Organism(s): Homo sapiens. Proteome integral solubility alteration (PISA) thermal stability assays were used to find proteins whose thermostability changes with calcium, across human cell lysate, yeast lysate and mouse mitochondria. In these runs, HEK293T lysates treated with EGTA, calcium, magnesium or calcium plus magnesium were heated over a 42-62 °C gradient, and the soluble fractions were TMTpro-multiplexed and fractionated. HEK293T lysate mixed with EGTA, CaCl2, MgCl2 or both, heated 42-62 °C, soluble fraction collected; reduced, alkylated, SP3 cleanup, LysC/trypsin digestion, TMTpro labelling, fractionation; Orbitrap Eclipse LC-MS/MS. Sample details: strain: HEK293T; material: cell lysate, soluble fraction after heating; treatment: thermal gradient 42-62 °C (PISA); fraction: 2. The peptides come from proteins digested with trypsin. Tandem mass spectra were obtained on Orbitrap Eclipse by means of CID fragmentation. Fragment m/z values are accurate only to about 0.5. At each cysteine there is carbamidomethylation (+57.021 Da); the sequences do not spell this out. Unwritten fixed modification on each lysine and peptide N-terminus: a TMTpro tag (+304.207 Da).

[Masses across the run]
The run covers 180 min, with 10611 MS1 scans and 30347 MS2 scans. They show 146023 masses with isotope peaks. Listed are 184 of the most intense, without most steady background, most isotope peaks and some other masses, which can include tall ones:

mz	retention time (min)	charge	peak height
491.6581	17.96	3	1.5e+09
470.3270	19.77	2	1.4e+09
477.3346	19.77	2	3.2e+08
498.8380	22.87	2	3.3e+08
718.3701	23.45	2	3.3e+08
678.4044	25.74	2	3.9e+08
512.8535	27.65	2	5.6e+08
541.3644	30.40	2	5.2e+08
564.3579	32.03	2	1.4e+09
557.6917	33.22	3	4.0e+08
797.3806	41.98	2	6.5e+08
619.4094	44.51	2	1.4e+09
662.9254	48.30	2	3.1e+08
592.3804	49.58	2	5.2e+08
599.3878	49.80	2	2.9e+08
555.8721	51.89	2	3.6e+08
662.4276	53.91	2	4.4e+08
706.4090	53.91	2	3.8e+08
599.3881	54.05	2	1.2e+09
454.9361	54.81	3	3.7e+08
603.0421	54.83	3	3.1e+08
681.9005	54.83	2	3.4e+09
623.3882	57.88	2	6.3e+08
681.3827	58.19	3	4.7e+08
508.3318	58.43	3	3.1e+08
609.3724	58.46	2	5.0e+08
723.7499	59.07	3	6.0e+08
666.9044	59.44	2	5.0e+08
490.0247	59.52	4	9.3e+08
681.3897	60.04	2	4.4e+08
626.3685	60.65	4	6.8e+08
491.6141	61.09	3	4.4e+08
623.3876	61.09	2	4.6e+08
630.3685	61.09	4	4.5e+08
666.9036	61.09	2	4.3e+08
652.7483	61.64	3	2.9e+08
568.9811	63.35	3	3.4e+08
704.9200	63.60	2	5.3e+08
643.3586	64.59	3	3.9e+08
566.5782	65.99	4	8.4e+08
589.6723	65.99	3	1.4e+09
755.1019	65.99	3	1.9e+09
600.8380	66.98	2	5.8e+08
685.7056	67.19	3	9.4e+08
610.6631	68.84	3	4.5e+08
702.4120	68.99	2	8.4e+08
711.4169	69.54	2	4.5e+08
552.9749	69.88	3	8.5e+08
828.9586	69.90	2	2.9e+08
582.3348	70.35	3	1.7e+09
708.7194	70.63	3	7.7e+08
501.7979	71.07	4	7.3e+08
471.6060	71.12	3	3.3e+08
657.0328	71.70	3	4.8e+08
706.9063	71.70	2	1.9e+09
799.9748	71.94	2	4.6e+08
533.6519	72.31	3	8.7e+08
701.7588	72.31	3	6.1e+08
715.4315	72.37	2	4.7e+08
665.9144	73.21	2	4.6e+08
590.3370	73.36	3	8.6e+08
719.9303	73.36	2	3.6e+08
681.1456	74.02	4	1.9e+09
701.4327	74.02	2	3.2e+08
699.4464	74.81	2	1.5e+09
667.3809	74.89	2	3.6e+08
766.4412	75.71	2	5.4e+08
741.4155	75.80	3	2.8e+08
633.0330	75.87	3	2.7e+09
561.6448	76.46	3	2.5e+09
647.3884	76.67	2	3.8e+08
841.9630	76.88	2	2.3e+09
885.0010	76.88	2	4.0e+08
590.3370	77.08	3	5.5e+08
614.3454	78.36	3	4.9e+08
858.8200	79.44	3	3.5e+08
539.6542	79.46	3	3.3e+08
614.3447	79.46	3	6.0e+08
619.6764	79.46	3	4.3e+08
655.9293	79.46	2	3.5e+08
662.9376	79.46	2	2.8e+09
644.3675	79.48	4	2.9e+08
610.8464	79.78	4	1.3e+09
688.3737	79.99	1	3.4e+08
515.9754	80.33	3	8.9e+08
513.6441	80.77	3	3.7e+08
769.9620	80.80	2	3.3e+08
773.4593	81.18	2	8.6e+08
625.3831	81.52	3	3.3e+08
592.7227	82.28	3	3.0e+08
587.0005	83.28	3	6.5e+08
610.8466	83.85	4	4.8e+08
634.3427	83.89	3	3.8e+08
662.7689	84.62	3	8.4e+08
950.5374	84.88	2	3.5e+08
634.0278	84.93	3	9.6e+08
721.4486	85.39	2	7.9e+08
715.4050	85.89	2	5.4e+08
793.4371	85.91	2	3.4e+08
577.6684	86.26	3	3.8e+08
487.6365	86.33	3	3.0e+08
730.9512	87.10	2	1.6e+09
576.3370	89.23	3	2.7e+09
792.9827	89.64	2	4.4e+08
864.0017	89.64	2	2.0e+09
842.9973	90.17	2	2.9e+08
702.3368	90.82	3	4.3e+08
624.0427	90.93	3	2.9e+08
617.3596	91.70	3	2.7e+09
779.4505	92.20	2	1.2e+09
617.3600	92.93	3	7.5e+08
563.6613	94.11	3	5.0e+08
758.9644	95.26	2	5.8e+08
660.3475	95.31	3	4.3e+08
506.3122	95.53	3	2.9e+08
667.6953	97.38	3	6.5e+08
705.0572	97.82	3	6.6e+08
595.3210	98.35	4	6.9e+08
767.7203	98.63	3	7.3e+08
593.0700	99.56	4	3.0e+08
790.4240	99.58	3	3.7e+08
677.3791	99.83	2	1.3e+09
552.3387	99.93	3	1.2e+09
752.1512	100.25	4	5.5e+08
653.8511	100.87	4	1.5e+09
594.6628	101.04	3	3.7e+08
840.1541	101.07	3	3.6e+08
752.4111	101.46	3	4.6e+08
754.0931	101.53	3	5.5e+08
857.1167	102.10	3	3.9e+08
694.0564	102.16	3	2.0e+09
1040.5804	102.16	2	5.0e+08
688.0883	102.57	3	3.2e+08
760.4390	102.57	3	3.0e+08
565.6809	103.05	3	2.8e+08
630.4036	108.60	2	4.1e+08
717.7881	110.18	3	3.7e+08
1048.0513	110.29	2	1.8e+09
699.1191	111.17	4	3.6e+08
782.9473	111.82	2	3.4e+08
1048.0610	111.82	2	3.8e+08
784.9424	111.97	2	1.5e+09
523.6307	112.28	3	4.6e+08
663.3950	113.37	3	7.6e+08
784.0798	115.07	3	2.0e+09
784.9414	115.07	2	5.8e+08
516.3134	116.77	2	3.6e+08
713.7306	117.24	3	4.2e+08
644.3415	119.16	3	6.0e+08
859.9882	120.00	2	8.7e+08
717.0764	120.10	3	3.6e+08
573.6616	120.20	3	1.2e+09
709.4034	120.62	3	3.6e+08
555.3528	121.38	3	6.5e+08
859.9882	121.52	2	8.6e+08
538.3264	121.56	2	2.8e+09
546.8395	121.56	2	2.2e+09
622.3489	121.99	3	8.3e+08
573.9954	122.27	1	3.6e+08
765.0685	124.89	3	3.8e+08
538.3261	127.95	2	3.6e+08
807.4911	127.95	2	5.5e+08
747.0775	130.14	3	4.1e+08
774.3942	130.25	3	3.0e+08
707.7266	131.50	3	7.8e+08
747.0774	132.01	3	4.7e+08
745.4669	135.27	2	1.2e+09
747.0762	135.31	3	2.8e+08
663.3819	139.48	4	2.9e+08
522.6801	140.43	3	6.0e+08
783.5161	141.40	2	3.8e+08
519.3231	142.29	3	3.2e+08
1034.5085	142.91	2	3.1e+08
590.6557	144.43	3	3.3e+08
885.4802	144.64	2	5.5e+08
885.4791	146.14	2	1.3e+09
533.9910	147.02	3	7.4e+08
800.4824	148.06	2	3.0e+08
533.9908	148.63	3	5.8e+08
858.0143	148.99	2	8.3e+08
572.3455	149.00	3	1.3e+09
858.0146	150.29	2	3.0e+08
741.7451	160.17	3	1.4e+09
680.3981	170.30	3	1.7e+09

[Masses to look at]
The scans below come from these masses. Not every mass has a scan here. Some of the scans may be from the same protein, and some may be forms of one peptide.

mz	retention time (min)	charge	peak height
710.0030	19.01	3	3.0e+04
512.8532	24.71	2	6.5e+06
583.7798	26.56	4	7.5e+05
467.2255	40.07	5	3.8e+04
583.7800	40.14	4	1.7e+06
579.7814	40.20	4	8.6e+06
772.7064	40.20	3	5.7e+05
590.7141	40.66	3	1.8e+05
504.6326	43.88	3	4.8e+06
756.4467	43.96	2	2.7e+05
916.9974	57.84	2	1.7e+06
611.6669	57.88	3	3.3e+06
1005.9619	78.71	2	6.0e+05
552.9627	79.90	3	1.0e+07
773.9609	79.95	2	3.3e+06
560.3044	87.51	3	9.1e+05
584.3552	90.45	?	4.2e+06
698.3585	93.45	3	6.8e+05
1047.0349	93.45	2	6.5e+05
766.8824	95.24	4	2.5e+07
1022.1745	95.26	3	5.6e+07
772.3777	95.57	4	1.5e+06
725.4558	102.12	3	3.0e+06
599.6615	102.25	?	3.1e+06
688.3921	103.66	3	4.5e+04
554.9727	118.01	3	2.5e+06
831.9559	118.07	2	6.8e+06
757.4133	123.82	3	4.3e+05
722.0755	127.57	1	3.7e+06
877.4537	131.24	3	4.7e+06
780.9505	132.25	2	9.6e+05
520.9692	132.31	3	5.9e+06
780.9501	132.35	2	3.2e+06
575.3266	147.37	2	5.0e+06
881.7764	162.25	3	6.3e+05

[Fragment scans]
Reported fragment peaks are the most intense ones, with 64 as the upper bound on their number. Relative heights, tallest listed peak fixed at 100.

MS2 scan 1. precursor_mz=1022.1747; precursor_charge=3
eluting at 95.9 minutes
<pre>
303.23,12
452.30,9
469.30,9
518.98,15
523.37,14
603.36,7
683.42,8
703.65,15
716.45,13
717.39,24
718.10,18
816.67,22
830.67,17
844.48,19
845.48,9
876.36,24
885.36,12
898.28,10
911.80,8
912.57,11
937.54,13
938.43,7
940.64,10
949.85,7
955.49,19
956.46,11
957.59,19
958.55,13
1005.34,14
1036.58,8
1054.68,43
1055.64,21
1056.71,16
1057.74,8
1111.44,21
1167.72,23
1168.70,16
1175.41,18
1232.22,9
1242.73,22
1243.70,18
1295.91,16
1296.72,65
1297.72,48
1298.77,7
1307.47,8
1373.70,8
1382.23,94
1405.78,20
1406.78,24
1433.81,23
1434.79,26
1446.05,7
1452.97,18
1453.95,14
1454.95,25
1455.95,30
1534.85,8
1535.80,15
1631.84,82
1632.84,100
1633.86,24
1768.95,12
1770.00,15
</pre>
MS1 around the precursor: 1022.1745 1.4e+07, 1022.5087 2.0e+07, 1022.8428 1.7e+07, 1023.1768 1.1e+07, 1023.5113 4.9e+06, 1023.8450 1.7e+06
Candidate: FACNGTVIEHPEYGEVIQLQGDQR
ID confidence: 99%
Protein: Eukaryotic translation initiation factor 1b (EIF1B, O60739) (or a close relative)
Explained peaks:
- y2, 303.23
- b1, 452.30
- b2, 523.37
- y5, 603.36
- b3, 683.42
- y12^2+, 703.65
- y6, 716.45
- b10^2+, 717.39
- y14^2+, 816.67
- b12^2+, 830.67
- y7, 844.48
- y7 isotope, 845.48
- y15^2+, 885.36
- b13^2+, 911.80
- b6-H2O, 937.54
- y16^2+, 949.85
- b6, 955.49
- b6 isotope, 956.46
- y8, 957.59
- y8 isotope, 958.55
- b15^2+, 1005.34
- b7-H2O, 1036.58
- b16^2+ or b7, 1054.68
- b17^2+, 1111.44
- b8, 1167.72
- b18^2+, 1175.41
- y11, 1242.73
- y11 isotope, 1243.70
- b20^2+, 1295.91
- b9, 1296.72
- b9 isotope, 1297.72
- y23^2+, 1307.47
- y12, 1405.78
- b10, 1433.81
- b10 isotope, 1434.79
- b23^2+, 1446.05
- y13, 1534.85
- y14, 1631.84
- y14 isotope, 1632.84
- y15, 1768.95
- y15 isotope, 1770.00

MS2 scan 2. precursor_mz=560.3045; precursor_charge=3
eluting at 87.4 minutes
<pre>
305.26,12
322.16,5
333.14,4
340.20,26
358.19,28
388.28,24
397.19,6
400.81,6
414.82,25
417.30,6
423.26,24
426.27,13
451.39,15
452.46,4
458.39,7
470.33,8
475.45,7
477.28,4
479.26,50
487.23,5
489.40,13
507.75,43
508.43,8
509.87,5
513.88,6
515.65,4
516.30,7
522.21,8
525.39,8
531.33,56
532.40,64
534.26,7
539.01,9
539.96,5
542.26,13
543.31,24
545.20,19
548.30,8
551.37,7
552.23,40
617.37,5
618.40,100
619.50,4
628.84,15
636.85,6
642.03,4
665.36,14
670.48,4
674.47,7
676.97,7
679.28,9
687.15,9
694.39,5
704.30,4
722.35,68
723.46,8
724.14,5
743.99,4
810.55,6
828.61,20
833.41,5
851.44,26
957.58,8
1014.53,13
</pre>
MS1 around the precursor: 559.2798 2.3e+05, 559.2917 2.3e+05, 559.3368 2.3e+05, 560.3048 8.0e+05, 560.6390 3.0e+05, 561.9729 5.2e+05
Candidate: ALEPLEGLETM[Oxidation]R
ID confidence: 99%
Protein: DNA-3-methyladenine glycosylase (MPG, P29372)
Explained peaks:
- y2, 322.16
- b5^2+, 414.82
- y3, 423.26
- y7^2+, 426.27
- b6^2+, 479.26
- b2, 489.40
- b7^2+, 507.75
- y9^2+, 531.33
- y4-H2O, 534.26
- y4, 552.23
- b3, 618.40
- b3 isotope, 619.50
- b9^2+, 628.84
- y5, 665.36
- b10^2+, 679.28
- y6, 722.35
- y6 isotope, 723.46
- b5-H2O, 810.55
- b5, 828.61
- y7-H2O, 833.41
- y7, 851.44
- b6, 957.58
- b7, 1014.53

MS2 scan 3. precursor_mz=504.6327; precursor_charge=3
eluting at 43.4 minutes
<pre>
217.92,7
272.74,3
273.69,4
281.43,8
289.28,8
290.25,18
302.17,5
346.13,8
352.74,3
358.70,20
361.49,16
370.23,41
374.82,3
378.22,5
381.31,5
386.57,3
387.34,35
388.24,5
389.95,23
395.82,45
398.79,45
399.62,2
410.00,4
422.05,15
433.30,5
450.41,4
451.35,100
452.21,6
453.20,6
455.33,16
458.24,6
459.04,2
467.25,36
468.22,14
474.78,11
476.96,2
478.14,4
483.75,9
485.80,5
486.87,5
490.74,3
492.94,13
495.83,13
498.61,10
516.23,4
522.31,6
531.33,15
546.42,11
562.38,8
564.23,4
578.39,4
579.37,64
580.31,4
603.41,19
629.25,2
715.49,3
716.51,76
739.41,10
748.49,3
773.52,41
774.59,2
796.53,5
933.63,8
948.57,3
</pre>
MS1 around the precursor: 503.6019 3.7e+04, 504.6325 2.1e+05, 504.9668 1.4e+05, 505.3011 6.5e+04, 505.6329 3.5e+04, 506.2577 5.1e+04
Candidate: QLGLGCQK
ID confidence: 99%
Protein: Aminoacylase-1 (ACY1, Q03154)
Explained peaks:
- y2^2+, 290.25
- b4^2+, 358.70
- y3^2+, 370.23
- b5^2+, 387.34
- y4^2+, 398.79
- y1, 451.35
- y1 isotope, 452.21
- y5^2+, 455.33
- b6^2+, 467.25
- y6^2+, 483.75
- precursor-H2O^3+, 498.61
- b7^2+, 531.33
- b2, 546.42
- y2-NH3, 562.38
- y2, 579.37
- y2 isotope, 580.31
- b3, 603.41
- b4, 716.51
- y3, 739.41
- b5, 773.52
- b5 isotope, 774.59
- y4, 796.53
- b6, 933.63

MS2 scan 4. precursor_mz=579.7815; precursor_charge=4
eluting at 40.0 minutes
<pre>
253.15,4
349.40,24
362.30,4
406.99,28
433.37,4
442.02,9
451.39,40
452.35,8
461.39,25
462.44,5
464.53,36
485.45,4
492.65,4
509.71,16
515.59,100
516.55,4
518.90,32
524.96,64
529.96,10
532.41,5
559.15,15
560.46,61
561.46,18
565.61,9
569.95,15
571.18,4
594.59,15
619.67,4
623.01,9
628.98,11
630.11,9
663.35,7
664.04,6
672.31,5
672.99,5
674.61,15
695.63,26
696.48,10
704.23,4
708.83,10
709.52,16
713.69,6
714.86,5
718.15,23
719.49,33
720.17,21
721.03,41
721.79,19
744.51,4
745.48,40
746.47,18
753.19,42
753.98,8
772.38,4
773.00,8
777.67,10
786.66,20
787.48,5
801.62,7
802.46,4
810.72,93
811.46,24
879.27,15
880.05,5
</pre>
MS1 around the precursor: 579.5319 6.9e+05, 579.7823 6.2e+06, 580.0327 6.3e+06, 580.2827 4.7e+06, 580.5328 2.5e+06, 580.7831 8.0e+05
Candidate: GVVHDDMECSHYMK
ID confidence: 99%
Protein: Methionine aminopeptidase 2 (METAP2, P50579)
Explained peaks:
- b4^2+, 349.40
- b1, 362.30
- b5^2+, 406.99
- y4^2+, 442.02
- y1, 451.39
- y1 isotope, 452.35
- b2, 461.39
- b2 isotope, 462.44
- b6^2+, 464.53
- y5^2+, 485.45
- b11^3+, 524.96
- b7^2+, 529.96
- a3, 532.41
- b3, 560.46
- b3 isotope, 561.46
- b8^2+, 594.59
- b13^3+, 623.01
- b9^2+, 674.61
- y8^2+, 695.63
- b10-H2O^2+, 708.83
- b10^2+, 718.15
- y3, 745.48
- y3 isotope, 746.47
- y9^2+, 753.19
- b11^2+, 786.66
- y10^2+, 810.72
- y11^2+, 879.27

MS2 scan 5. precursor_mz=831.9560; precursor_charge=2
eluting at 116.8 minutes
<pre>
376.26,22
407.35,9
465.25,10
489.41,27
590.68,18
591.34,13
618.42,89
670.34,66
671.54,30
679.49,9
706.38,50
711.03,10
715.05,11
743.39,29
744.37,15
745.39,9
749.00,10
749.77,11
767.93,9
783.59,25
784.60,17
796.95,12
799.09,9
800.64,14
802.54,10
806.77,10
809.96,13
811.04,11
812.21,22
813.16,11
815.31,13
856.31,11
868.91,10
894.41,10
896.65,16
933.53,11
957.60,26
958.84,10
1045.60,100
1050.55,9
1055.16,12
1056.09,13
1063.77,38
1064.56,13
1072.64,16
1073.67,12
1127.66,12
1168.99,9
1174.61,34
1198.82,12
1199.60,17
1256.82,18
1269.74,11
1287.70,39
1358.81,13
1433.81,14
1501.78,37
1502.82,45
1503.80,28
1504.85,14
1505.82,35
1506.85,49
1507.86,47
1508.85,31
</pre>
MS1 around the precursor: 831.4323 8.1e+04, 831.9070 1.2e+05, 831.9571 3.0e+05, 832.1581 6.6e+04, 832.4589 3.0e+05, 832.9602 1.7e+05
Relative to scan 2, this peptide measures about 15.99 Da lighter. The peaks in common include scan 2's b2, b3 and b6. Shifted by that mass: that scan's y3 to 407.35, y6 to 706.38.
Candidate: ALEPLEGLETMR
ID confidence: 99%
Protein: DNA-3-methyladenine glycosylase (MPG, P29372)
Explained peaks:
- b1, 376.26
- y3, 407.35
- b2, 489.41
- b3, 618.42
- y6, 706.38
- a5, 800.64
- b6, 957.60
- y9, 1045.60
- b8, 1127.66
- y10, 1174.61
- b9, 1256.82
- y11, 1287.70

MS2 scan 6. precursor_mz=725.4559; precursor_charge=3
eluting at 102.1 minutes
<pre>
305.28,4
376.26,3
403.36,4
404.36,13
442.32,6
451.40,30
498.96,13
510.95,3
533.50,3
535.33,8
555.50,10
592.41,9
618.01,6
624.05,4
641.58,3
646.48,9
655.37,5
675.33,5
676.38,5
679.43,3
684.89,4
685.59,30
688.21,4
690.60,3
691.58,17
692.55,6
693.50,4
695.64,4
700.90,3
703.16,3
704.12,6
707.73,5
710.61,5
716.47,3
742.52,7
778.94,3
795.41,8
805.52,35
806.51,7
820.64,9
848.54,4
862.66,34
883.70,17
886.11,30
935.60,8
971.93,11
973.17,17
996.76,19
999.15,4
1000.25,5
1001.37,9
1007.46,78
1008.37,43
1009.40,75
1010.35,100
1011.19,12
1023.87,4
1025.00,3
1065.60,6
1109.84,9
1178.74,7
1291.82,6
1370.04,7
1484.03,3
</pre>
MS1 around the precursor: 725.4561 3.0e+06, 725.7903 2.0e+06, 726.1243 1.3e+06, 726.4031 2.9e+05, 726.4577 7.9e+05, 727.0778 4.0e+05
Candidate: VMGVNPYILKK
ID confidence: 99%
Protein: Ubiquinol-cytochrome c reductase complex assembly factor 1 (UQCC1, Q9NVA1)
Explained peaks:
- a1, 376.26
- b5^2+, 403.36
- b1, 404.36
- y1, 451.40
- y3^2+, 498.96
- b7^2+, 533.50
- b2, 535.33
- y4^2+, 555.50
- b3, 592.41
- b9^2+, 646.48
- y6^2+, 685.59
- b4, 691.58
- b4 isotope, 692.55
- y7^2+, 742.52
- b5, 805.52
- b5 isotope, 806.51
- y9^2+, 820.64
- b10^2+, 862.66
- y2, 883.70
- y10^2+, 886.11
- y3, 996.76
- b7, 1065.60
- y4, 1109.84
- b8, 1178.74
- b9, 1291.82
- y6, 1370.04
- y7, 1484.03

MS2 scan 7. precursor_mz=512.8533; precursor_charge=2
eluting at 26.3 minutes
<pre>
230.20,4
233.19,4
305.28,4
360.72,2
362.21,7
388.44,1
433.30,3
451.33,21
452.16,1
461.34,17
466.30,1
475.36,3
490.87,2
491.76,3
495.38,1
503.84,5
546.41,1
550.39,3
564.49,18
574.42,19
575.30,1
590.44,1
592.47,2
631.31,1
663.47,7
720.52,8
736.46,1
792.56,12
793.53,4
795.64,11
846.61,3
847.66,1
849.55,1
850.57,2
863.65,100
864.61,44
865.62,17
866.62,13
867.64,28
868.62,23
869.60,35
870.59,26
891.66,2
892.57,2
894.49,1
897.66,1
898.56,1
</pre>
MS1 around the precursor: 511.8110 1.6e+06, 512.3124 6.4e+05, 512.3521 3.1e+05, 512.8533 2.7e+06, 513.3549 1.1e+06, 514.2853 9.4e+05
Candidate: unknown

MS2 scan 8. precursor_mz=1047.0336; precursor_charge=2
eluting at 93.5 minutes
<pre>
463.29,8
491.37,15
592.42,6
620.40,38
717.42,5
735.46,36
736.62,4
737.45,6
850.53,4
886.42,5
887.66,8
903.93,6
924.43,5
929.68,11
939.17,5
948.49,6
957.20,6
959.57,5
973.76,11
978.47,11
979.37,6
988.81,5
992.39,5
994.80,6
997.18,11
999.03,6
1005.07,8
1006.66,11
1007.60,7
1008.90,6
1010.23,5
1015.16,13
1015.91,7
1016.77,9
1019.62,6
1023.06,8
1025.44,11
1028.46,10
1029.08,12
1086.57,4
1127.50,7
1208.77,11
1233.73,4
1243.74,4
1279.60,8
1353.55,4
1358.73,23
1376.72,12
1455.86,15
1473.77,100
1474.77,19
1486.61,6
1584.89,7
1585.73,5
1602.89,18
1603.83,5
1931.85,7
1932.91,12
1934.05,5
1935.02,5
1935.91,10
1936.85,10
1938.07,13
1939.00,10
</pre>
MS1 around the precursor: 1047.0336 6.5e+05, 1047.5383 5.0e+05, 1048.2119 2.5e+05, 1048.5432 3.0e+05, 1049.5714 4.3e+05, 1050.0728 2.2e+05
Candidate: WEPPAGTAEDQVLGYR
ID confidence: 99%
Protein: Receptor-type tyrosine-protein phosphatase S (PTPRS, Q13332)
Explained peaks:
- a1, 463.29
- b1, 491.37
- a2, 592.42
- b2, 620.40
- y6, 735.46
- y6 isotope, 736.62
- y14^2+, 737.45
- y7, 850.53
- b6-H2O, 924.43
- a8, 1086.57
- y11, 1208.77
- b9, 1243.74
- y12, 1279.60
- b10, 1358.73
- y13, 1376.72
- y14-H2O, 1455.86
- y14, 1473.77
- y14 isotope, 1474.77
- y15-H2O, 1584.89
- y15-H2O isotope, 1585.73
- y15, 1602.89
- y15 isotope, 1603.83

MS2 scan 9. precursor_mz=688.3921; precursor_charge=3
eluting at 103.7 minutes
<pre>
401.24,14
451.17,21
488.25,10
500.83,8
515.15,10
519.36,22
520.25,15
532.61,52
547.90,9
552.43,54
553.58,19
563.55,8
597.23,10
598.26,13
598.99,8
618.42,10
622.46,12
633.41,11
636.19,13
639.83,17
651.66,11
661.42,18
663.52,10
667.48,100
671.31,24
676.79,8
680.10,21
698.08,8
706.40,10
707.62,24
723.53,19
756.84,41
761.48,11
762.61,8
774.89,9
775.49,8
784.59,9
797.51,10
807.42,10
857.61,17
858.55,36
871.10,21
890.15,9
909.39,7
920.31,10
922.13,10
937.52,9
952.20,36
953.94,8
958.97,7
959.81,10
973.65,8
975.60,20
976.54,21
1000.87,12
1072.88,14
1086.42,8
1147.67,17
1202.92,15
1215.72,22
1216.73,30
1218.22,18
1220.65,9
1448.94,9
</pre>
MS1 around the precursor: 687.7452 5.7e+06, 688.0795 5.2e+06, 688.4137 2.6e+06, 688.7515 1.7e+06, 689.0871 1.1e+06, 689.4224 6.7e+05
Candidate: RLNIFDMM[Oxidation]AVTK
ID confidence: 80%
Next best: RLNIFDM[Oxidation]MAVTK (confidence 20%)
Positional isomers that this scan does not fully resolve.
Protein: Small ribosomal subunit protein mS31 (MRPS31, Q92665)
Explained peaks (first sequence):
- b4^2+, 401.24
- y1, 451.17
- y6^2+, 500.83
- b6^2+, 532.61
- y2, 552.43
- y2 isotope, 553.58
- b7^2+, 598.26
- y3-H2O, 633.41
- y3, 651.66
- b8^2+ or b3-NH3, 671.31
- b9-H2O^2+, 698.08
- b10^2+, 756.84
- b4-NH3, 784.59
- b11^2+, 807.42

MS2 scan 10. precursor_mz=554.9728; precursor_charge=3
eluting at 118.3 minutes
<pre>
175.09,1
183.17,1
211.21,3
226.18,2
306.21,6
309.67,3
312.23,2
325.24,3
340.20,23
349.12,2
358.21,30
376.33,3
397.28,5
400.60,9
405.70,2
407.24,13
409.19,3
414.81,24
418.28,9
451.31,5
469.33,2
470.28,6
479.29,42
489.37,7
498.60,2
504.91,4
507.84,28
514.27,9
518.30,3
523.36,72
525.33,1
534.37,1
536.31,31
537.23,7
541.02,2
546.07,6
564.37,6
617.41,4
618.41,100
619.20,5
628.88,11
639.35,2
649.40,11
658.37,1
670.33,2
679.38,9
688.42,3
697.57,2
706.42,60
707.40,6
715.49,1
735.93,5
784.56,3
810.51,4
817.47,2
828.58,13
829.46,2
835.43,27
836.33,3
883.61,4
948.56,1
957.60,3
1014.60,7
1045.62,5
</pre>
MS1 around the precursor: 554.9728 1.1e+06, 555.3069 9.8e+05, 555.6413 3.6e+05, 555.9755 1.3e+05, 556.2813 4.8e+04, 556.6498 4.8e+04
The same neutral mass as scan 5, in a different charge state, but 2 min later. The peaks in common include that scan's b1, b2, b3, b6, y3, y6 and y9.
Candidate: ALEPLEGLETMR
ID confidence: 99%
Protein: DNA-3-methyladenine glycosylase (MPG, P29372)
Explained peaks:
- y2, 306.21
- y5^2+, 325.24
- b4^2+, 358.21
- b1, 376.33
- y3, 407.24
- b5^2+, 414.81
- y7^2+, 418.28
- b6-H2O^2+, 470.28
- b6^2+, 479.29
- b2, 489.37
- b7^2+, 507.84
- y9-H2O^2+, 514.27
- y4-H2O, 518.30
- y9^2+, 523.36
- y4, 536.31
- y4 isotope, 537.23
- b8^2+, 564.37
- b3, 618.41
- b9^2+, 628.88
- y5, 649.40
- b10^2+, 679.38
- y6-H2O, 688.42
- y6, 706.42
- y6 isotope, 707.40
- b4, 715.49
- b11-H2O^2+, 735.93
- b5-H2O, 810.51
- y7-H2O, 817.47
- b5, 828.58
- b5 isotope, 829.46
- y7, 835.43
- y7 isotope, 836.33
- y8, 948.56
- b6, 957.60
- b7, 1014.60
- y9, 1045.62

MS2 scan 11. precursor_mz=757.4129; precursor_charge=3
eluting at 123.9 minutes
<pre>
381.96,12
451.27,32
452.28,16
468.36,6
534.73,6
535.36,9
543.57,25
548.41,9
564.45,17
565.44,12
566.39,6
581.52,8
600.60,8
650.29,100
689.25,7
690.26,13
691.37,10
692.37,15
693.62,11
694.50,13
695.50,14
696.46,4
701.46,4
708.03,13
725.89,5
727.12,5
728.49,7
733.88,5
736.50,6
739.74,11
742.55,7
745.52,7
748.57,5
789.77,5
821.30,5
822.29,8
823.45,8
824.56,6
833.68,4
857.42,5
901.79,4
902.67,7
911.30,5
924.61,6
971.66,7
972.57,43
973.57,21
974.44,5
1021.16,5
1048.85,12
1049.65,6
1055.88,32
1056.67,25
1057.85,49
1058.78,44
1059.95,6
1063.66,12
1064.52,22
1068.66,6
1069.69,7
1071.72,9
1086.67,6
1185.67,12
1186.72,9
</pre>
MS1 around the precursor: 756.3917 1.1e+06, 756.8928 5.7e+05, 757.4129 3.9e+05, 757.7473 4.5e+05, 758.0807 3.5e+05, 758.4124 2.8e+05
Candidate: YLLYDVNPPEGFNLRR
ID confidence: 95%
Protein: GDP-fucose protein O-fucosyltransferase 2 (POFUT2, Q9Y2G5)
Explained peaks:
- y6^2+, 381.96
- b1, 468.36
- y9^2+, 543.57
- b2, 581.52
- y10^2+, 600.60
- y11^2+, 650.29
- b9^2+, 690.26
- b3, 694.50
- y6-NH3, 745.52
- b5, 972.57
- b5 isotope, 973.57
- b15^2+, 1048.85
- b6, 1071.72
- b7, 1185.67
- b7 isotope, 1186.72

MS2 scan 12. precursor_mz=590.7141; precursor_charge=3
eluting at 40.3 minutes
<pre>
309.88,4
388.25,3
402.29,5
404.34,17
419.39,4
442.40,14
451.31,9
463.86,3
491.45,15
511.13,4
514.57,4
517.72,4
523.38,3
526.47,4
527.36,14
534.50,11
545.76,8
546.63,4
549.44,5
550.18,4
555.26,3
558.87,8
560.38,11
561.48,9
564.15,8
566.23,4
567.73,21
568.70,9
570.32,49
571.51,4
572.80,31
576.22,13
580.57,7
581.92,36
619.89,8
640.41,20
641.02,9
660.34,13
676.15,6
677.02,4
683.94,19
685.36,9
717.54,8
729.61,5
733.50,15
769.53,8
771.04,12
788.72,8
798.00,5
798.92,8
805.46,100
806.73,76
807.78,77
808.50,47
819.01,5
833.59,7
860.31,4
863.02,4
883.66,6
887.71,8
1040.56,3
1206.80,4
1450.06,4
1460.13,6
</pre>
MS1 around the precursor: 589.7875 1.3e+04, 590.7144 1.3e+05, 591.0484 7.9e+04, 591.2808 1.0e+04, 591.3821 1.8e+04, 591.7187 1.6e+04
Candidate: VSPEAVKK
ID confidence: 99%
Protein: Protein phosphatase 1A (PPM1A, P35813)
Explained peaks:
- b1, 404.34
- y2^2+, 442.40
- y1, 451.31
- b2, 491.45
- y4^2+, 527.36
- a3, 560.38
- b3-H2O, 570.32
- b3-H2O isotope, 571.51
- y6^2+, 640.41
- b7^2+, 660.34
- y7^2+, 683.94
- b4, 717.54
- b5, 788.72
- y2, 883.66
- b6, 887.71

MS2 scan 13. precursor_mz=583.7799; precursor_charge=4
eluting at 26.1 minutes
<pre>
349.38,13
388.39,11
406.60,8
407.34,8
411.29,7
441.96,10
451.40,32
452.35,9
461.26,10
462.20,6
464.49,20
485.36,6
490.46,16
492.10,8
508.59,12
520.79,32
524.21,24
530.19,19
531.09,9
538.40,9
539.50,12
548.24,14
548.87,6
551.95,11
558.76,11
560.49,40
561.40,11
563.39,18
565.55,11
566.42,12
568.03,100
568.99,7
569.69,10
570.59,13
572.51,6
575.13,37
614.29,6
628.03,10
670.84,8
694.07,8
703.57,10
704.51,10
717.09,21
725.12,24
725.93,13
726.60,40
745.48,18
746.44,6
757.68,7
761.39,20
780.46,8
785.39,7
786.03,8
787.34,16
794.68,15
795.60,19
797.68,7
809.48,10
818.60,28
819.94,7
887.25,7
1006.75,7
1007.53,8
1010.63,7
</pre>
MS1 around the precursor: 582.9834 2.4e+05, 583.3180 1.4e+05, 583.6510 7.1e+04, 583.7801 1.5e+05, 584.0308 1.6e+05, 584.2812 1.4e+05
Relative to scan 4, the neutral mass is about 15.99 Da heavier. Shared peaks include that scan's b2, b3, b4^2+, b6^2+, y1, y3, y4^2+ and y5^2+. Moved by the same mass, divided by the ion's charge: scan 4's b11^2+ to 794.68, y8^2+ to 703.57, y10^2+ to 818.60, y11^2+ to 887.25.
Candidate: GVVHDDM[Oxidation]ECSHYMK
ID confidence: 95%
Protein: Methionine aminopeptidase 2 (METAP2, P50579)
Explained peaks:
- b4^2+, 349.38
- y4^2+, 441.96
- y1, 451.40
- y1 isotope, 452.35
- b2, 461.26
- b6^2+, 464.49
- y5^2+, 485.36
- b3, 560.49
- b3 isotope, 561.40
- y8^2+, 703.57
- b10-H2O^2+, 717.09
- y3, 745.48
- y3 isotope, 746.44
- b11-H2O^2+, 785.39
- b11^2+, 794.68
- y10^2+, 818.60
- y11^2+, 887.25

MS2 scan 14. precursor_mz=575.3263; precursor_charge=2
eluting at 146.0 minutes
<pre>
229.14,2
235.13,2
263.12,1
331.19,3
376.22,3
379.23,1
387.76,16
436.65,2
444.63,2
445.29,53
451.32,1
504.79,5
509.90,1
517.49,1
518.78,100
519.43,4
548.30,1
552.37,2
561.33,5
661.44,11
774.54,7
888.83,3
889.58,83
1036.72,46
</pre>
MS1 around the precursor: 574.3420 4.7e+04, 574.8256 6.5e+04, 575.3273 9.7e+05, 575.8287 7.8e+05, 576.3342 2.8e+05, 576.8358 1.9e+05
Candidate: none found

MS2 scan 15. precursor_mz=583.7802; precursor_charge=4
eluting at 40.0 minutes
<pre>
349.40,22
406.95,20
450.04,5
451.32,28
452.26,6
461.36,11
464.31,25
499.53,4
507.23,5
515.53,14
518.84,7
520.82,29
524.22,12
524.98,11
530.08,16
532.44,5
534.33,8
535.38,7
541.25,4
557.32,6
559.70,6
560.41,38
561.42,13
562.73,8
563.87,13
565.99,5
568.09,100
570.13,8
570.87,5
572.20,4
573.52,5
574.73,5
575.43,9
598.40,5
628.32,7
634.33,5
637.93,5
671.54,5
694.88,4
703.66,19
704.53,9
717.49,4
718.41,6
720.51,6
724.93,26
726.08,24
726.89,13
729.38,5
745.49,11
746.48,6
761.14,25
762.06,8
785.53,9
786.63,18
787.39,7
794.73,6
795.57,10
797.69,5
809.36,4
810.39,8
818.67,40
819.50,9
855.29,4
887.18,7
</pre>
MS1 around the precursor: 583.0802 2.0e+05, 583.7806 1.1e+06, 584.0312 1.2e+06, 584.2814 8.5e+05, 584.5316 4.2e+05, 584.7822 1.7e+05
Same precursor as scan 13, but 14 min later. A modification may sit on another residue here, which would move the fragments between the two sites. Shared peaks include scan 13's b2, b3, b4^2+, b6^2+, y1, y8^2+ and y10^2+.
Candidate: GVVHDDMECSHYM[Oxidation]K
ID confidence: 98%
Protein: Methionine aminopeptidase 2 (METAP2, P50579)
Explained peaks:
- b4^2+, 349.40
- b5^2+, 406.95
- y1, 451.32
- y1 isotope, 452.26
- b2, 461.36
- b6^2+, 464.31
- b7-H2O^2+, 520.82
- b7^2+, 530.08
- a3, 532.44
- b3, 560.41
- b3 isotope, 561.42
- y2, 598.40
- y7^2+, 637.93
- y8^2+, 703.66
- y9^2+ or y3, 761.14
- b11^2+, 786.63
- y10^2+, 818.67

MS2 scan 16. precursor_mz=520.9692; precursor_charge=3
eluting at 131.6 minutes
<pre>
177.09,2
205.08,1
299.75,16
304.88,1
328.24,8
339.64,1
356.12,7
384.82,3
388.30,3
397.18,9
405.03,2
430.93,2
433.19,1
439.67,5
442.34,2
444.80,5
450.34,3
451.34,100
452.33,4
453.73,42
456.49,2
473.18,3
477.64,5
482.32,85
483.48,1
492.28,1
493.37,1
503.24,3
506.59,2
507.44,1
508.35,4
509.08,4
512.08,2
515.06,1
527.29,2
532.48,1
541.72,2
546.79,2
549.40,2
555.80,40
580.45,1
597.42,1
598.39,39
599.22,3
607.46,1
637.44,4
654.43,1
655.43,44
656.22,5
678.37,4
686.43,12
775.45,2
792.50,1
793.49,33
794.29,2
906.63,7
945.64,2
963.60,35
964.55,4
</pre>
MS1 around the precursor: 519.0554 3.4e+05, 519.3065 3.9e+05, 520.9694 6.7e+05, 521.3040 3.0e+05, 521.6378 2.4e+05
Candidate: MLEDLGFK
ID confidence: 99%
Protein: RanBP-type and C3HC4-type zinc finger-containing protein 1 (RBCK1, Q9BYM8)
Explained peaks:
- y2^2+, 299.75
- y3^2+, 328.24
- y4^2+, 384.82
- b4-H2O^2+, 388.30
- b4^2+, 397.18
- b5-H2O^2+, 444.80
- y1, 451.34
- y1 isotope, 452.33
- b5^2+, 453.73
- b6^2+, 482.32
- b7^2+, 555.80
- y2, 598.39
- y2 isotope, 599.22
- y3-H2O, 637.44
- y3, 655.43
- b3, 678.37
- b4-H2O, 775.45
- b4, 793.49
- b4 isotope, 794.29
- b5, 906.63
- b6, 963.60
- b6 isotope, 964.55

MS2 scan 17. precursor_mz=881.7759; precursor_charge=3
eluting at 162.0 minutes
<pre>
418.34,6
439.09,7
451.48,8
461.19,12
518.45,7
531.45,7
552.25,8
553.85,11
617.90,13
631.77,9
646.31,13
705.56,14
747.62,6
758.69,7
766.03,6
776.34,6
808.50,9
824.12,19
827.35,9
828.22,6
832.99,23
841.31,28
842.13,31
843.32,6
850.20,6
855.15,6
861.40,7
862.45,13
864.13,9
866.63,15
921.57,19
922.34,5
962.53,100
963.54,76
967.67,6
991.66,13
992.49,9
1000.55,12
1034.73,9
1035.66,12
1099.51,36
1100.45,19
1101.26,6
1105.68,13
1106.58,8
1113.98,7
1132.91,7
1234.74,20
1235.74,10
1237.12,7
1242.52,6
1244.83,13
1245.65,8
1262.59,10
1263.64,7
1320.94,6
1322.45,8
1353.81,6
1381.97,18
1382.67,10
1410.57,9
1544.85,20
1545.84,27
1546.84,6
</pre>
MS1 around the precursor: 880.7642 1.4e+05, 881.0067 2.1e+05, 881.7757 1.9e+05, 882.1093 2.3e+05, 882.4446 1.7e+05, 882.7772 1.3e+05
Candidate: LIDW[Dioxidation]GLAEFYHPGQEYNVR
ID confidence: 85%
Protein: Casein kinase II subunit alpha (CSNK2A1, P68400) (or a close relative)
Explained peaks:
- b1, 418.34
- b2, 531.45
- b8^2+, 617.90
- y10^2+, 631.77
- b3, 646.31
- y11^2+, 705.56
- y6, 808.50
- b11^2+, 841.31
- b5, 921.57
- y8, 962.53
- y8 isotope, 963.54
- b6, 1034.73
- y9, 1099.51
- y9 isotope, 1100.45
- b7, 1105.68
- b7 isotope, 1106.58
- b8, 1234.74
- b8 isotope, 1235.74
- y10, 1262.59
- y10 isotope, 1263.64
- b10, 1544.85

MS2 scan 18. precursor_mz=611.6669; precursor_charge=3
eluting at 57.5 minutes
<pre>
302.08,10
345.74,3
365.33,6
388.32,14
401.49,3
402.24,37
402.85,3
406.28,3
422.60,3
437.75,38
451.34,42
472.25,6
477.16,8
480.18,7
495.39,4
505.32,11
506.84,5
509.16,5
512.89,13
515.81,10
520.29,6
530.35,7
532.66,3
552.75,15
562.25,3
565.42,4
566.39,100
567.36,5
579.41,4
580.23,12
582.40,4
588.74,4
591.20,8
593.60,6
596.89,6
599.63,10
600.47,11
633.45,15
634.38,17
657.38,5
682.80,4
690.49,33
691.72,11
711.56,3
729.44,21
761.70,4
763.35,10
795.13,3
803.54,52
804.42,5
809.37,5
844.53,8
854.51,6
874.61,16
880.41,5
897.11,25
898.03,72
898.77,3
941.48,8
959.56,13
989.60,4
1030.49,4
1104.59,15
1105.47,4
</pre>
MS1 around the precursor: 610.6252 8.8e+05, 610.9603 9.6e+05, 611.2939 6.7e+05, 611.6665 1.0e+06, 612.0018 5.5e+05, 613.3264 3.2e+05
Candidate: TVQGIADDYDK
ID confidence: 99%
Protein: Eukaryotic translation initiation factor 1b (EIF1B, O60739) (or a close relative)
Explained peaks:
- y3^2+, 365.33
- b5^2+, 402.24
- b1, 406.28
- b6^2+, 437.75
- y1, 451.34
- y5^2+, 480.18
- b7^2+, 495.39
- b2, 505.32
- y6^2+, 515.81
- b8^2+, 552.75
- y2, 566.39
- y2 isotope, 567.36
- b3, 633.45
- b9^2+, 634.38
- b4, 690.49
- y3, 729.44
- b5, 803.54
- b5 isotope, 804.42
- y4, 844.53
- b6, 874.61
- y5-H2O, 941.48
- y5, 959.56
- b7, 989.60
- y6, 1030.49
- b8, 1104.59
- b8 isotope, 1105.47

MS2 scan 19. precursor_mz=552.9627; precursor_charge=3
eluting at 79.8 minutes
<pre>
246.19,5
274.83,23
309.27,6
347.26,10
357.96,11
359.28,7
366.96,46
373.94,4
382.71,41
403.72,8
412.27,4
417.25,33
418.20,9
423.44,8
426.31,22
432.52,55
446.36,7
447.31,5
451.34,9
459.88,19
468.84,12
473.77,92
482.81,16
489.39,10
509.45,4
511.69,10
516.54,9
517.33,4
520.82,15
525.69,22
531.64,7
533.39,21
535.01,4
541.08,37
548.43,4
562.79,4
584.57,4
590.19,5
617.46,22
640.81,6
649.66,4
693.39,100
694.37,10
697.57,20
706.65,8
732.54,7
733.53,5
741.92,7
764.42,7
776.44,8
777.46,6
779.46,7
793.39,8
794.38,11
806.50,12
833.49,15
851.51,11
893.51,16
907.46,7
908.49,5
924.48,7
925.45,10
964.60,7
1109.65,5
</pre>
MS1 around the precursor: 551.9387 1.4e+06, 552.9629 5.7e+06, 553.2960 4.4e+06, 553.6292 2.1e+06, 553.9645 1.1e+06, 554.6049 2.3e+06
Candidate: LAQM[Oxidation]SICSSLAR
ID confidence: 99%
Protein: 3'(2'),5'-bisphosphate nucleotidase 1 (BPNT1, O95861)
Explained peaks:
- y2, 246.19
- y6^2+, 347.26
- y3, 359.28
- b4^2+, 382.71
- y7^2+, 403.72
- b5^2+, 426.31
- y4, 446.36
- b6-H2O^2+, 473.77
- b6^2+, 482.81
- b2, 489.39
- y9^2+, 520.82
- y5, 533.39
- b7^2+, 562.79
- b3, 617.46
- y6, 693.39
- y6 isotope, 694.37
- b10-H2O^2+, 697.57
- b10^2+, 706.65
- b11^2+, 741.92
- b4, 764.42
- y7, 806.50
- b5-H2O, 833.49
- b5, 851.51
- y8, 893.51
- b6, 964.60

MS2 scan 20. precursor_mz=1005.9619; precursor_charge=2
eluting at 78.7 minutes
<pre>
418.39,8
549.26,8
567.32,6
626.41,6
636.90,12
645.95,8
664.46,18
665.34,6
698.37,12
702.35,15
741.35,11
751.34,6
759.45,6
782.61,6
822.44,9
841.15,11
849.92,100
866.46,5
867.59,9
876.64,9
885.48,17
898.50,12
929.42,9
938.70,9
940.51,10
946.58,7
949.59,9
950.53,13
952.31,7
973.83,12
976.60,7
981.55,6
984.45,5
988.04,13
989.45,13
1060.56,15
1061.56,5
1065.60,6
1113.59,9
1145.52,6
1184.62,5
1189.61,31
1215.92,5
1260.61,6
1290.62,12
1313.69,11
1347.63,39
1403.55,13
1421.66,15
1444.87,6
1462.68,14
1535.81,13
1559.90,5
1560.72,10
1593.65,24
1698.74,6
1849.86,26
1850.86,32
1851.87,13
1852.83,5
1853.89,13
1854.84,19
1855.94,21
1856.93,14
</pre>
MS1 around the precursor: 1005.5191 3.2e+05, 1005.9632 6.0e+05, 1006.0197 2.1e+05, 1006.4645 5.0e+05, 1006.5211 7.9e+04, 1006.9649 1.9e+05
Candidate: IMDSAQYAEFCESR
ID confidence: 99%
Protein: Transcription initiation protein SPT3 homolog (SUPT3H, O75486)
Explained peaks:
- b1, 418.39
- b2, 549.26
- b3, 664.46
- b3 isotope, 665.34
- y5, 698.37
- b4, 751.34
- b5, 822.44
- y7, 898.50
- b6, 950.53
- b7, 1113.59
- b8, 1184.62
- y9, 1189.61
- y10, 1260.61
- b9, 1313.69
- y11, 1347.63
- y12, 1462.68
- y13, 1593.65

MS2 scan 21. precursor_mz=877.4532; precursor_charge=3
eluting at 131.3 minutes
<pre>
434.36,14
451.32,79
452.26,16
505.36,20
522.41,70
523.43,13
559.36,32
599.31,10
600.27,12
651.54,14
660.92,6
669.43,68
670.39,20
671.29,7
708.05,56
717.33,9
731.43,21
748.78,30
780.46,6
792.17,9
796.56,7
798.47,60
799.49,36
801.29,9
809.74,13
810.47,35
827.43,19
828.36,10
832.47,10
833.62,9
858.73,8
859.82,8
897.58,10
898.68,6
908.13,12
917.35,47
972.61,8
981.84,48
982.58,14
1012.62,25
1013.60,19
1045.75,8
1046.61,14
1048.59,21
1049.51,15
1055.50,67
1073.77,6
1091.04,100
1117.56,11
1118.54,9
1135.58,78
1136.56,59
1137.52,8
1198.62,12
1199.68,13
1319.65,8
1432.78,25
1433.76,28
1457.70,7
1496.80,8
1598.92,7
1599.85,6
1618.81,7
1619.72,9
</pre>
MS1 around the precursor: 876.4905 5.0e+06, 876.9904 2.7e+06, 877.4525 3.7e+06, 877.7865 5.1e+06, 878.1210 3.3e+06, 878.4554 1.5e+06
Candidate: EAPETDTSPSLWDVEFAK
ID confidence: 99%
Protein: Small ribosomal subunit protein mS31 (MRPS31, Q92665)
Explained peaks:
- b1 or y1-NH3, 434.36
- y1, 451.32
- y1 isotope, 452.26
- b2, 505.36
- y2, 522.41
- y2 isotope, 523.43
- b10-H2O^2+ or y3-H2O, 651.54
- y3, 669.43
- y3 isotope, 670.39
- b11-H2O^2+, 708.05
- b11^2+, 717.33
- b4, 731.43
- y10^2+, 748.78
- y4-H2O, 780.46
- y11^2+, 792.17
- y4, 798.47
- y4 isotope, 799.49
- b5, 832.47
- b13-H2O^2+, 858.73
- y5, 897.58
- y5 isotope, 898.68
- b14-H2O^2+, 908.13
- b14^2+, 917.35
- b15-H2O^2+, 972.61
- b15^2+, 981.84
- y6, 1012.62
- y6 isotope, 1013.60
- b7, 1048.59
- b7 isotope, 1049.51
- b16^2+, 1055.50
- b8-H2O, 1117.56
- b8-H2O isotope, 1118.54
- b8, 1135.58
- b8 isotope, 1136.56
- y7, 1198.62
- b10, 1319.65
- b11, 1432.78
- b11 isotope, 1433.76
- b12, 1618.81

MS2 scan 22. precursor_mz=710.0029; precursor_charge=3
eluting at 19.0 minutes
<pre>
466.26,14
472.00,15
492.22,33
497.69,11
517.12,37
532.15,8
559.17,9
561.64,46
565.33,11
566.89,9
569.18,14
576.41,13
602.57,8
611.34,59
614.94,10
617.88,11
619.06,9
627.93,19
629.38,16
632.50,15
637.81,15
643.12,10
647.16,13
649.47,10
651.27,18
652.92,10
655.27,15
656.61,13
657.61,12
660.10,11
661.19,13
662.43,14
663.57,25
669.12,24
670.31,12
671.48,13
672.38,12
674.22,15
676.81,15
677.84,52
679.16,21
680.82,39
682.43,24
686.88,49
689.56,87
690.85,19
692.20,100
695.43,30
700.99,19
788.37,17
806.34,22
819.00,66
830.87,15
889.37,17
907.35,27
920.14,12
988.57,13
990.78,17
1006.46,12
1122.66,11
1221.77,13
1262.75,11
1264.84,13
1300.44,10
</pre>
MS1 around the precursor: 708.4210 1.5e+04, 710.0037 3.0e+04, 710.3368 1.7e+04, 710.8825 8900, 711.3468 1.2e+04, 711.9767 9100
Candidate: EEVSGSSAAVTENADSDR
ID confidence: 90%
Protein: Protein ITPRID2 (ITPRID2, P28290)
Explained peaks:
- y4, 492.22
- b9^2+, 561.64
- b10^2+, 611.34
- b11-H2O^2+ or y13-H2O^2+, 652.92
- b5-H2O or y7-H2O, 788.37
- y7 or b5, 806.34
- b14^2+, 819.00
- y8-H2O, 889.37
- y8, 907.35
- b16^2+, 920.14
- y9, 1006.46
- b9, 1122.66
- b10, 1221.77

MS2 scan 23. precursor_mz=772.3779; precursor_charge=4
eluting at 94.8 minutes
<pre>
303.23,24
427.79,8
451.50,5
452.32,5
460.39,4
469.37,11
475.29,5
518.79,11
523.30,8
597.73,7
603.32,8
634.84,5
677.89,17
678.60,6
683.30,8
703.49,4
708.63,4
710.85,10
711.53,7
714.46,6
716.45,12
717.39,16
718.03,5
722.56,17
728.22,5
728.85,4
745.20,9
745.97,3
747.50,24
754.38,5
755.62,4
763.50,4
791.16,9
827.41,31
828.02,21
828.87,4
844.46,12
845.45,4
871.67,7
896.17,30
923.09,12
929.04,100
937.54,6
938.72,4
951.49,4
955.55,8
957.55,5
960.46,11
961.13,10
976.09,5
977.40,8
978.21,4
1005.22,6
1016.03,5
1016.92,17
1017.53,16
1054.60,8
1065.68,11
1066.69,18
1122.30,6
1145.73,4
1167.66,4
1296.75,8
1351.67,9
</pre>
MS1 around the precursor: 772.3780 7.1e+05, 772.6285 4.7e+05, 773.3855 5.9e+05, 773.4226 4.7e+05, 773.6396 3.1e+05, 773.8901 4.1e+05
Relative to scan 1, the neutral mass is about 21.98 Da heavier. Recurring here: that scan's b9, b10^2+, y2, y5, y6, y7, y8 and y12^2+. Moved by the same mass, divided by the ion's charge: that scan's b13^2+ to 923.09, b15^2+ to 1016.03, b17^2+ to 1122.30, y14^2+ to 827.41, y15^2+ to 896.17.
Candidate: FACNGTVIEHPEYGEVIQLQGDQR with a sodium ion in place of a proton (+21.982 Da); the site is not settled
ID confidence: 90%
Protein: Eukaryotic translation initiation factor 1b (EIF1B, O60739) (or a close relative)
Explained peaks:
- y2, 303.23
- y4, 475.29
- b2, 523.30
- y5, 603.32
- b3, 683.30
- y12^2+, 703.49
- y6, 716.45
- b10^2+, 717.39
- y19^3+, 745.20
- y14^2+, 827.41
- y7, 844.46
- y7 isotope, 845.45
- y15^2+, 896.17
- b13^2+, 923.09
- b22^3+, 929.04
- b6-H2O, 937.54
- b6-H2O isotope, 938.72
- b6, 955.55
- y8, 957.55
- y16^2+, 960.46
- b15^2+, 1016.03
- y17^2+, 1016.92
- b7, 1054.60
- b16^2+, 1065.68
- y18^2+, 1066.69
- b17^2+, 1122.30
- y20^2+, 1145.73
- b9, 1296.75

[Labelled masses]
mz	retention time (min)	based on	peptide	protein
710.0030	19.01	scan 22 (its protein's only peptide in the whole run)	EEVSGSSAAVTENADSDR	ITPRID2 (rests on one peptide)
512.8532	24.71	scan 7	unlabelled	-
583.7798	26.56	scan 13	GVVHDDM[Oxidation]ECSHYMK	METAP2
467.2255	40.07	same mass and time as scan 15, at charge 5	GVVHDDMECSHYM[Oxidation]K	METAP2
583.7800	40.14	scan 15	GVVHDDMECSHYM[Oxidation]K	METAP2
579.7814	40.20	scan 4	GVVHDDMECSHYMK	METAP2
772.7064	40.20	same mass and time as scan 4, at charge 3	GVVHDDMECSHYMK	METAP2
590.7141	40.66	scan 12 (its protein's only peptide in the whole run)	VSPEAVKK	PPM1A (rests on one peptide)
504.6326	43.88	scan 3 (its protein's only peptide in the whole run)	QLGLGCQK	ACY1 (rests on one peptide)
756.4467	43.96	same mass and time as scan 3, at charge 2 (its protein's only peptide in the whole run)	QLGLGCQK	ACY1 (rests on one peptide)
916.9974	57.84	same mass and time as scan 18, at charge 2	TVQGIADDYDK	EIF1B (or a close relative)
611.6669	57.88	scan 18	TVQGIADDYDK	EIF1B (or a close relative)
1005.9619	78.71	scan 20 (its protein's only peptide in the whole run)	IMDSAQYAEFCESR	SUPT3H (rests on one peptide)
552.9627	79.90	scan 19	LAQM[Oxidation]SICSSLAR	BPNT1
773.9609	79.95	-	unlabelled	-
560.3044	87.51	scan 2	ALEPLEGLETM[Oxidation]R	MPG
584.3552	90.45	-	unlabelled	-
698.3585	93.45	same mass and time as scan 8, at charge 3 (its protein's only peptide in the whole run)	WEPPAGTAEDQVLGYR	PTPRS (rests on one peptide)
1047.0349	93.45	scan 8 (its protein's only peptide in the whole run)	WEPPAGTAEDQVLGYR	PTPRS (rests on one peptide)
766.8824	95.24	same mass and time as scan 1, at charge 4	FACNGTVIEHPEYGEVIQLQGDQR	EIF1B (or a close relative)
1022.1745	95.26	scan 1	FACNGTVIEHPEYGEVIQLQGDQR	EIF1B (or a close relative)
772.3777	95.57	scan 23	FACNGTVIEHPEYGEVIQLQGDQR and a sodium ion in place of a proton (+21.982 Da), position not fixed by the fragments	EIF1B (or a close relative)
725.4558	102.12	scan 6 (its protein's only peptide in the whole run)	VMGVNPYILKK	UQCC1 (rests on one peptide)
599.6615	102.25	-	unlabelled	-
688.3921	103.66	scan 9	RLNIFDMM[Oxidation]AVTK (site uncertain)	MRPS31
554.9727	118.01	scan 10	ALEPLEGLETMR	MPG
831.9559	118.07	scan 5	ALEPLEGLETMR	MPG
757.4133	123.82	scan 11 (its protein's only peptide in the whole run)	YLLYDVNPPEGFNLRR	POFUT2 (rests on one peptide)
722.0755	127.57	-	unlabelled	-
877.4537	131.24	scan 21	EAPETDTSPSLWDVEFAK	MRPS31
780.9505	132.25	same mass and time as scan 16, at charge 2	MLEDLGFK	RBCK1
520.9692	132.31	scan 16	MLEDLGFK	RBCK1
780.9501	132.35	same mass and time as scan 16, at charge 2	MLEDLGFK	RBCK1
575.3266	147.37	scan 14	unlabelled	-
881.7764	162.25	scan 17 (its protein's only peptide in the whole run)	LIDW[Dioxidation]GLAEFYHPGQEYNVR	CSNK2A1 (or a close relative) (rests on one peptide)

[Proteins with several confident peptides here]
- Scans 1, 18 and 23: 2 peptides of Eukaryotic translation initiation factor 1b (EIF1B, O60739). These scans cover residues 46-56 and 67-90 of its 113 residues. Each could also come from a close relative.
- Scans 9 and 21: 2 peptides of Small ribosomal subunit protein mS31 (MRPS31, Q92665). These scans cover residues 255-284 of its 395 residues.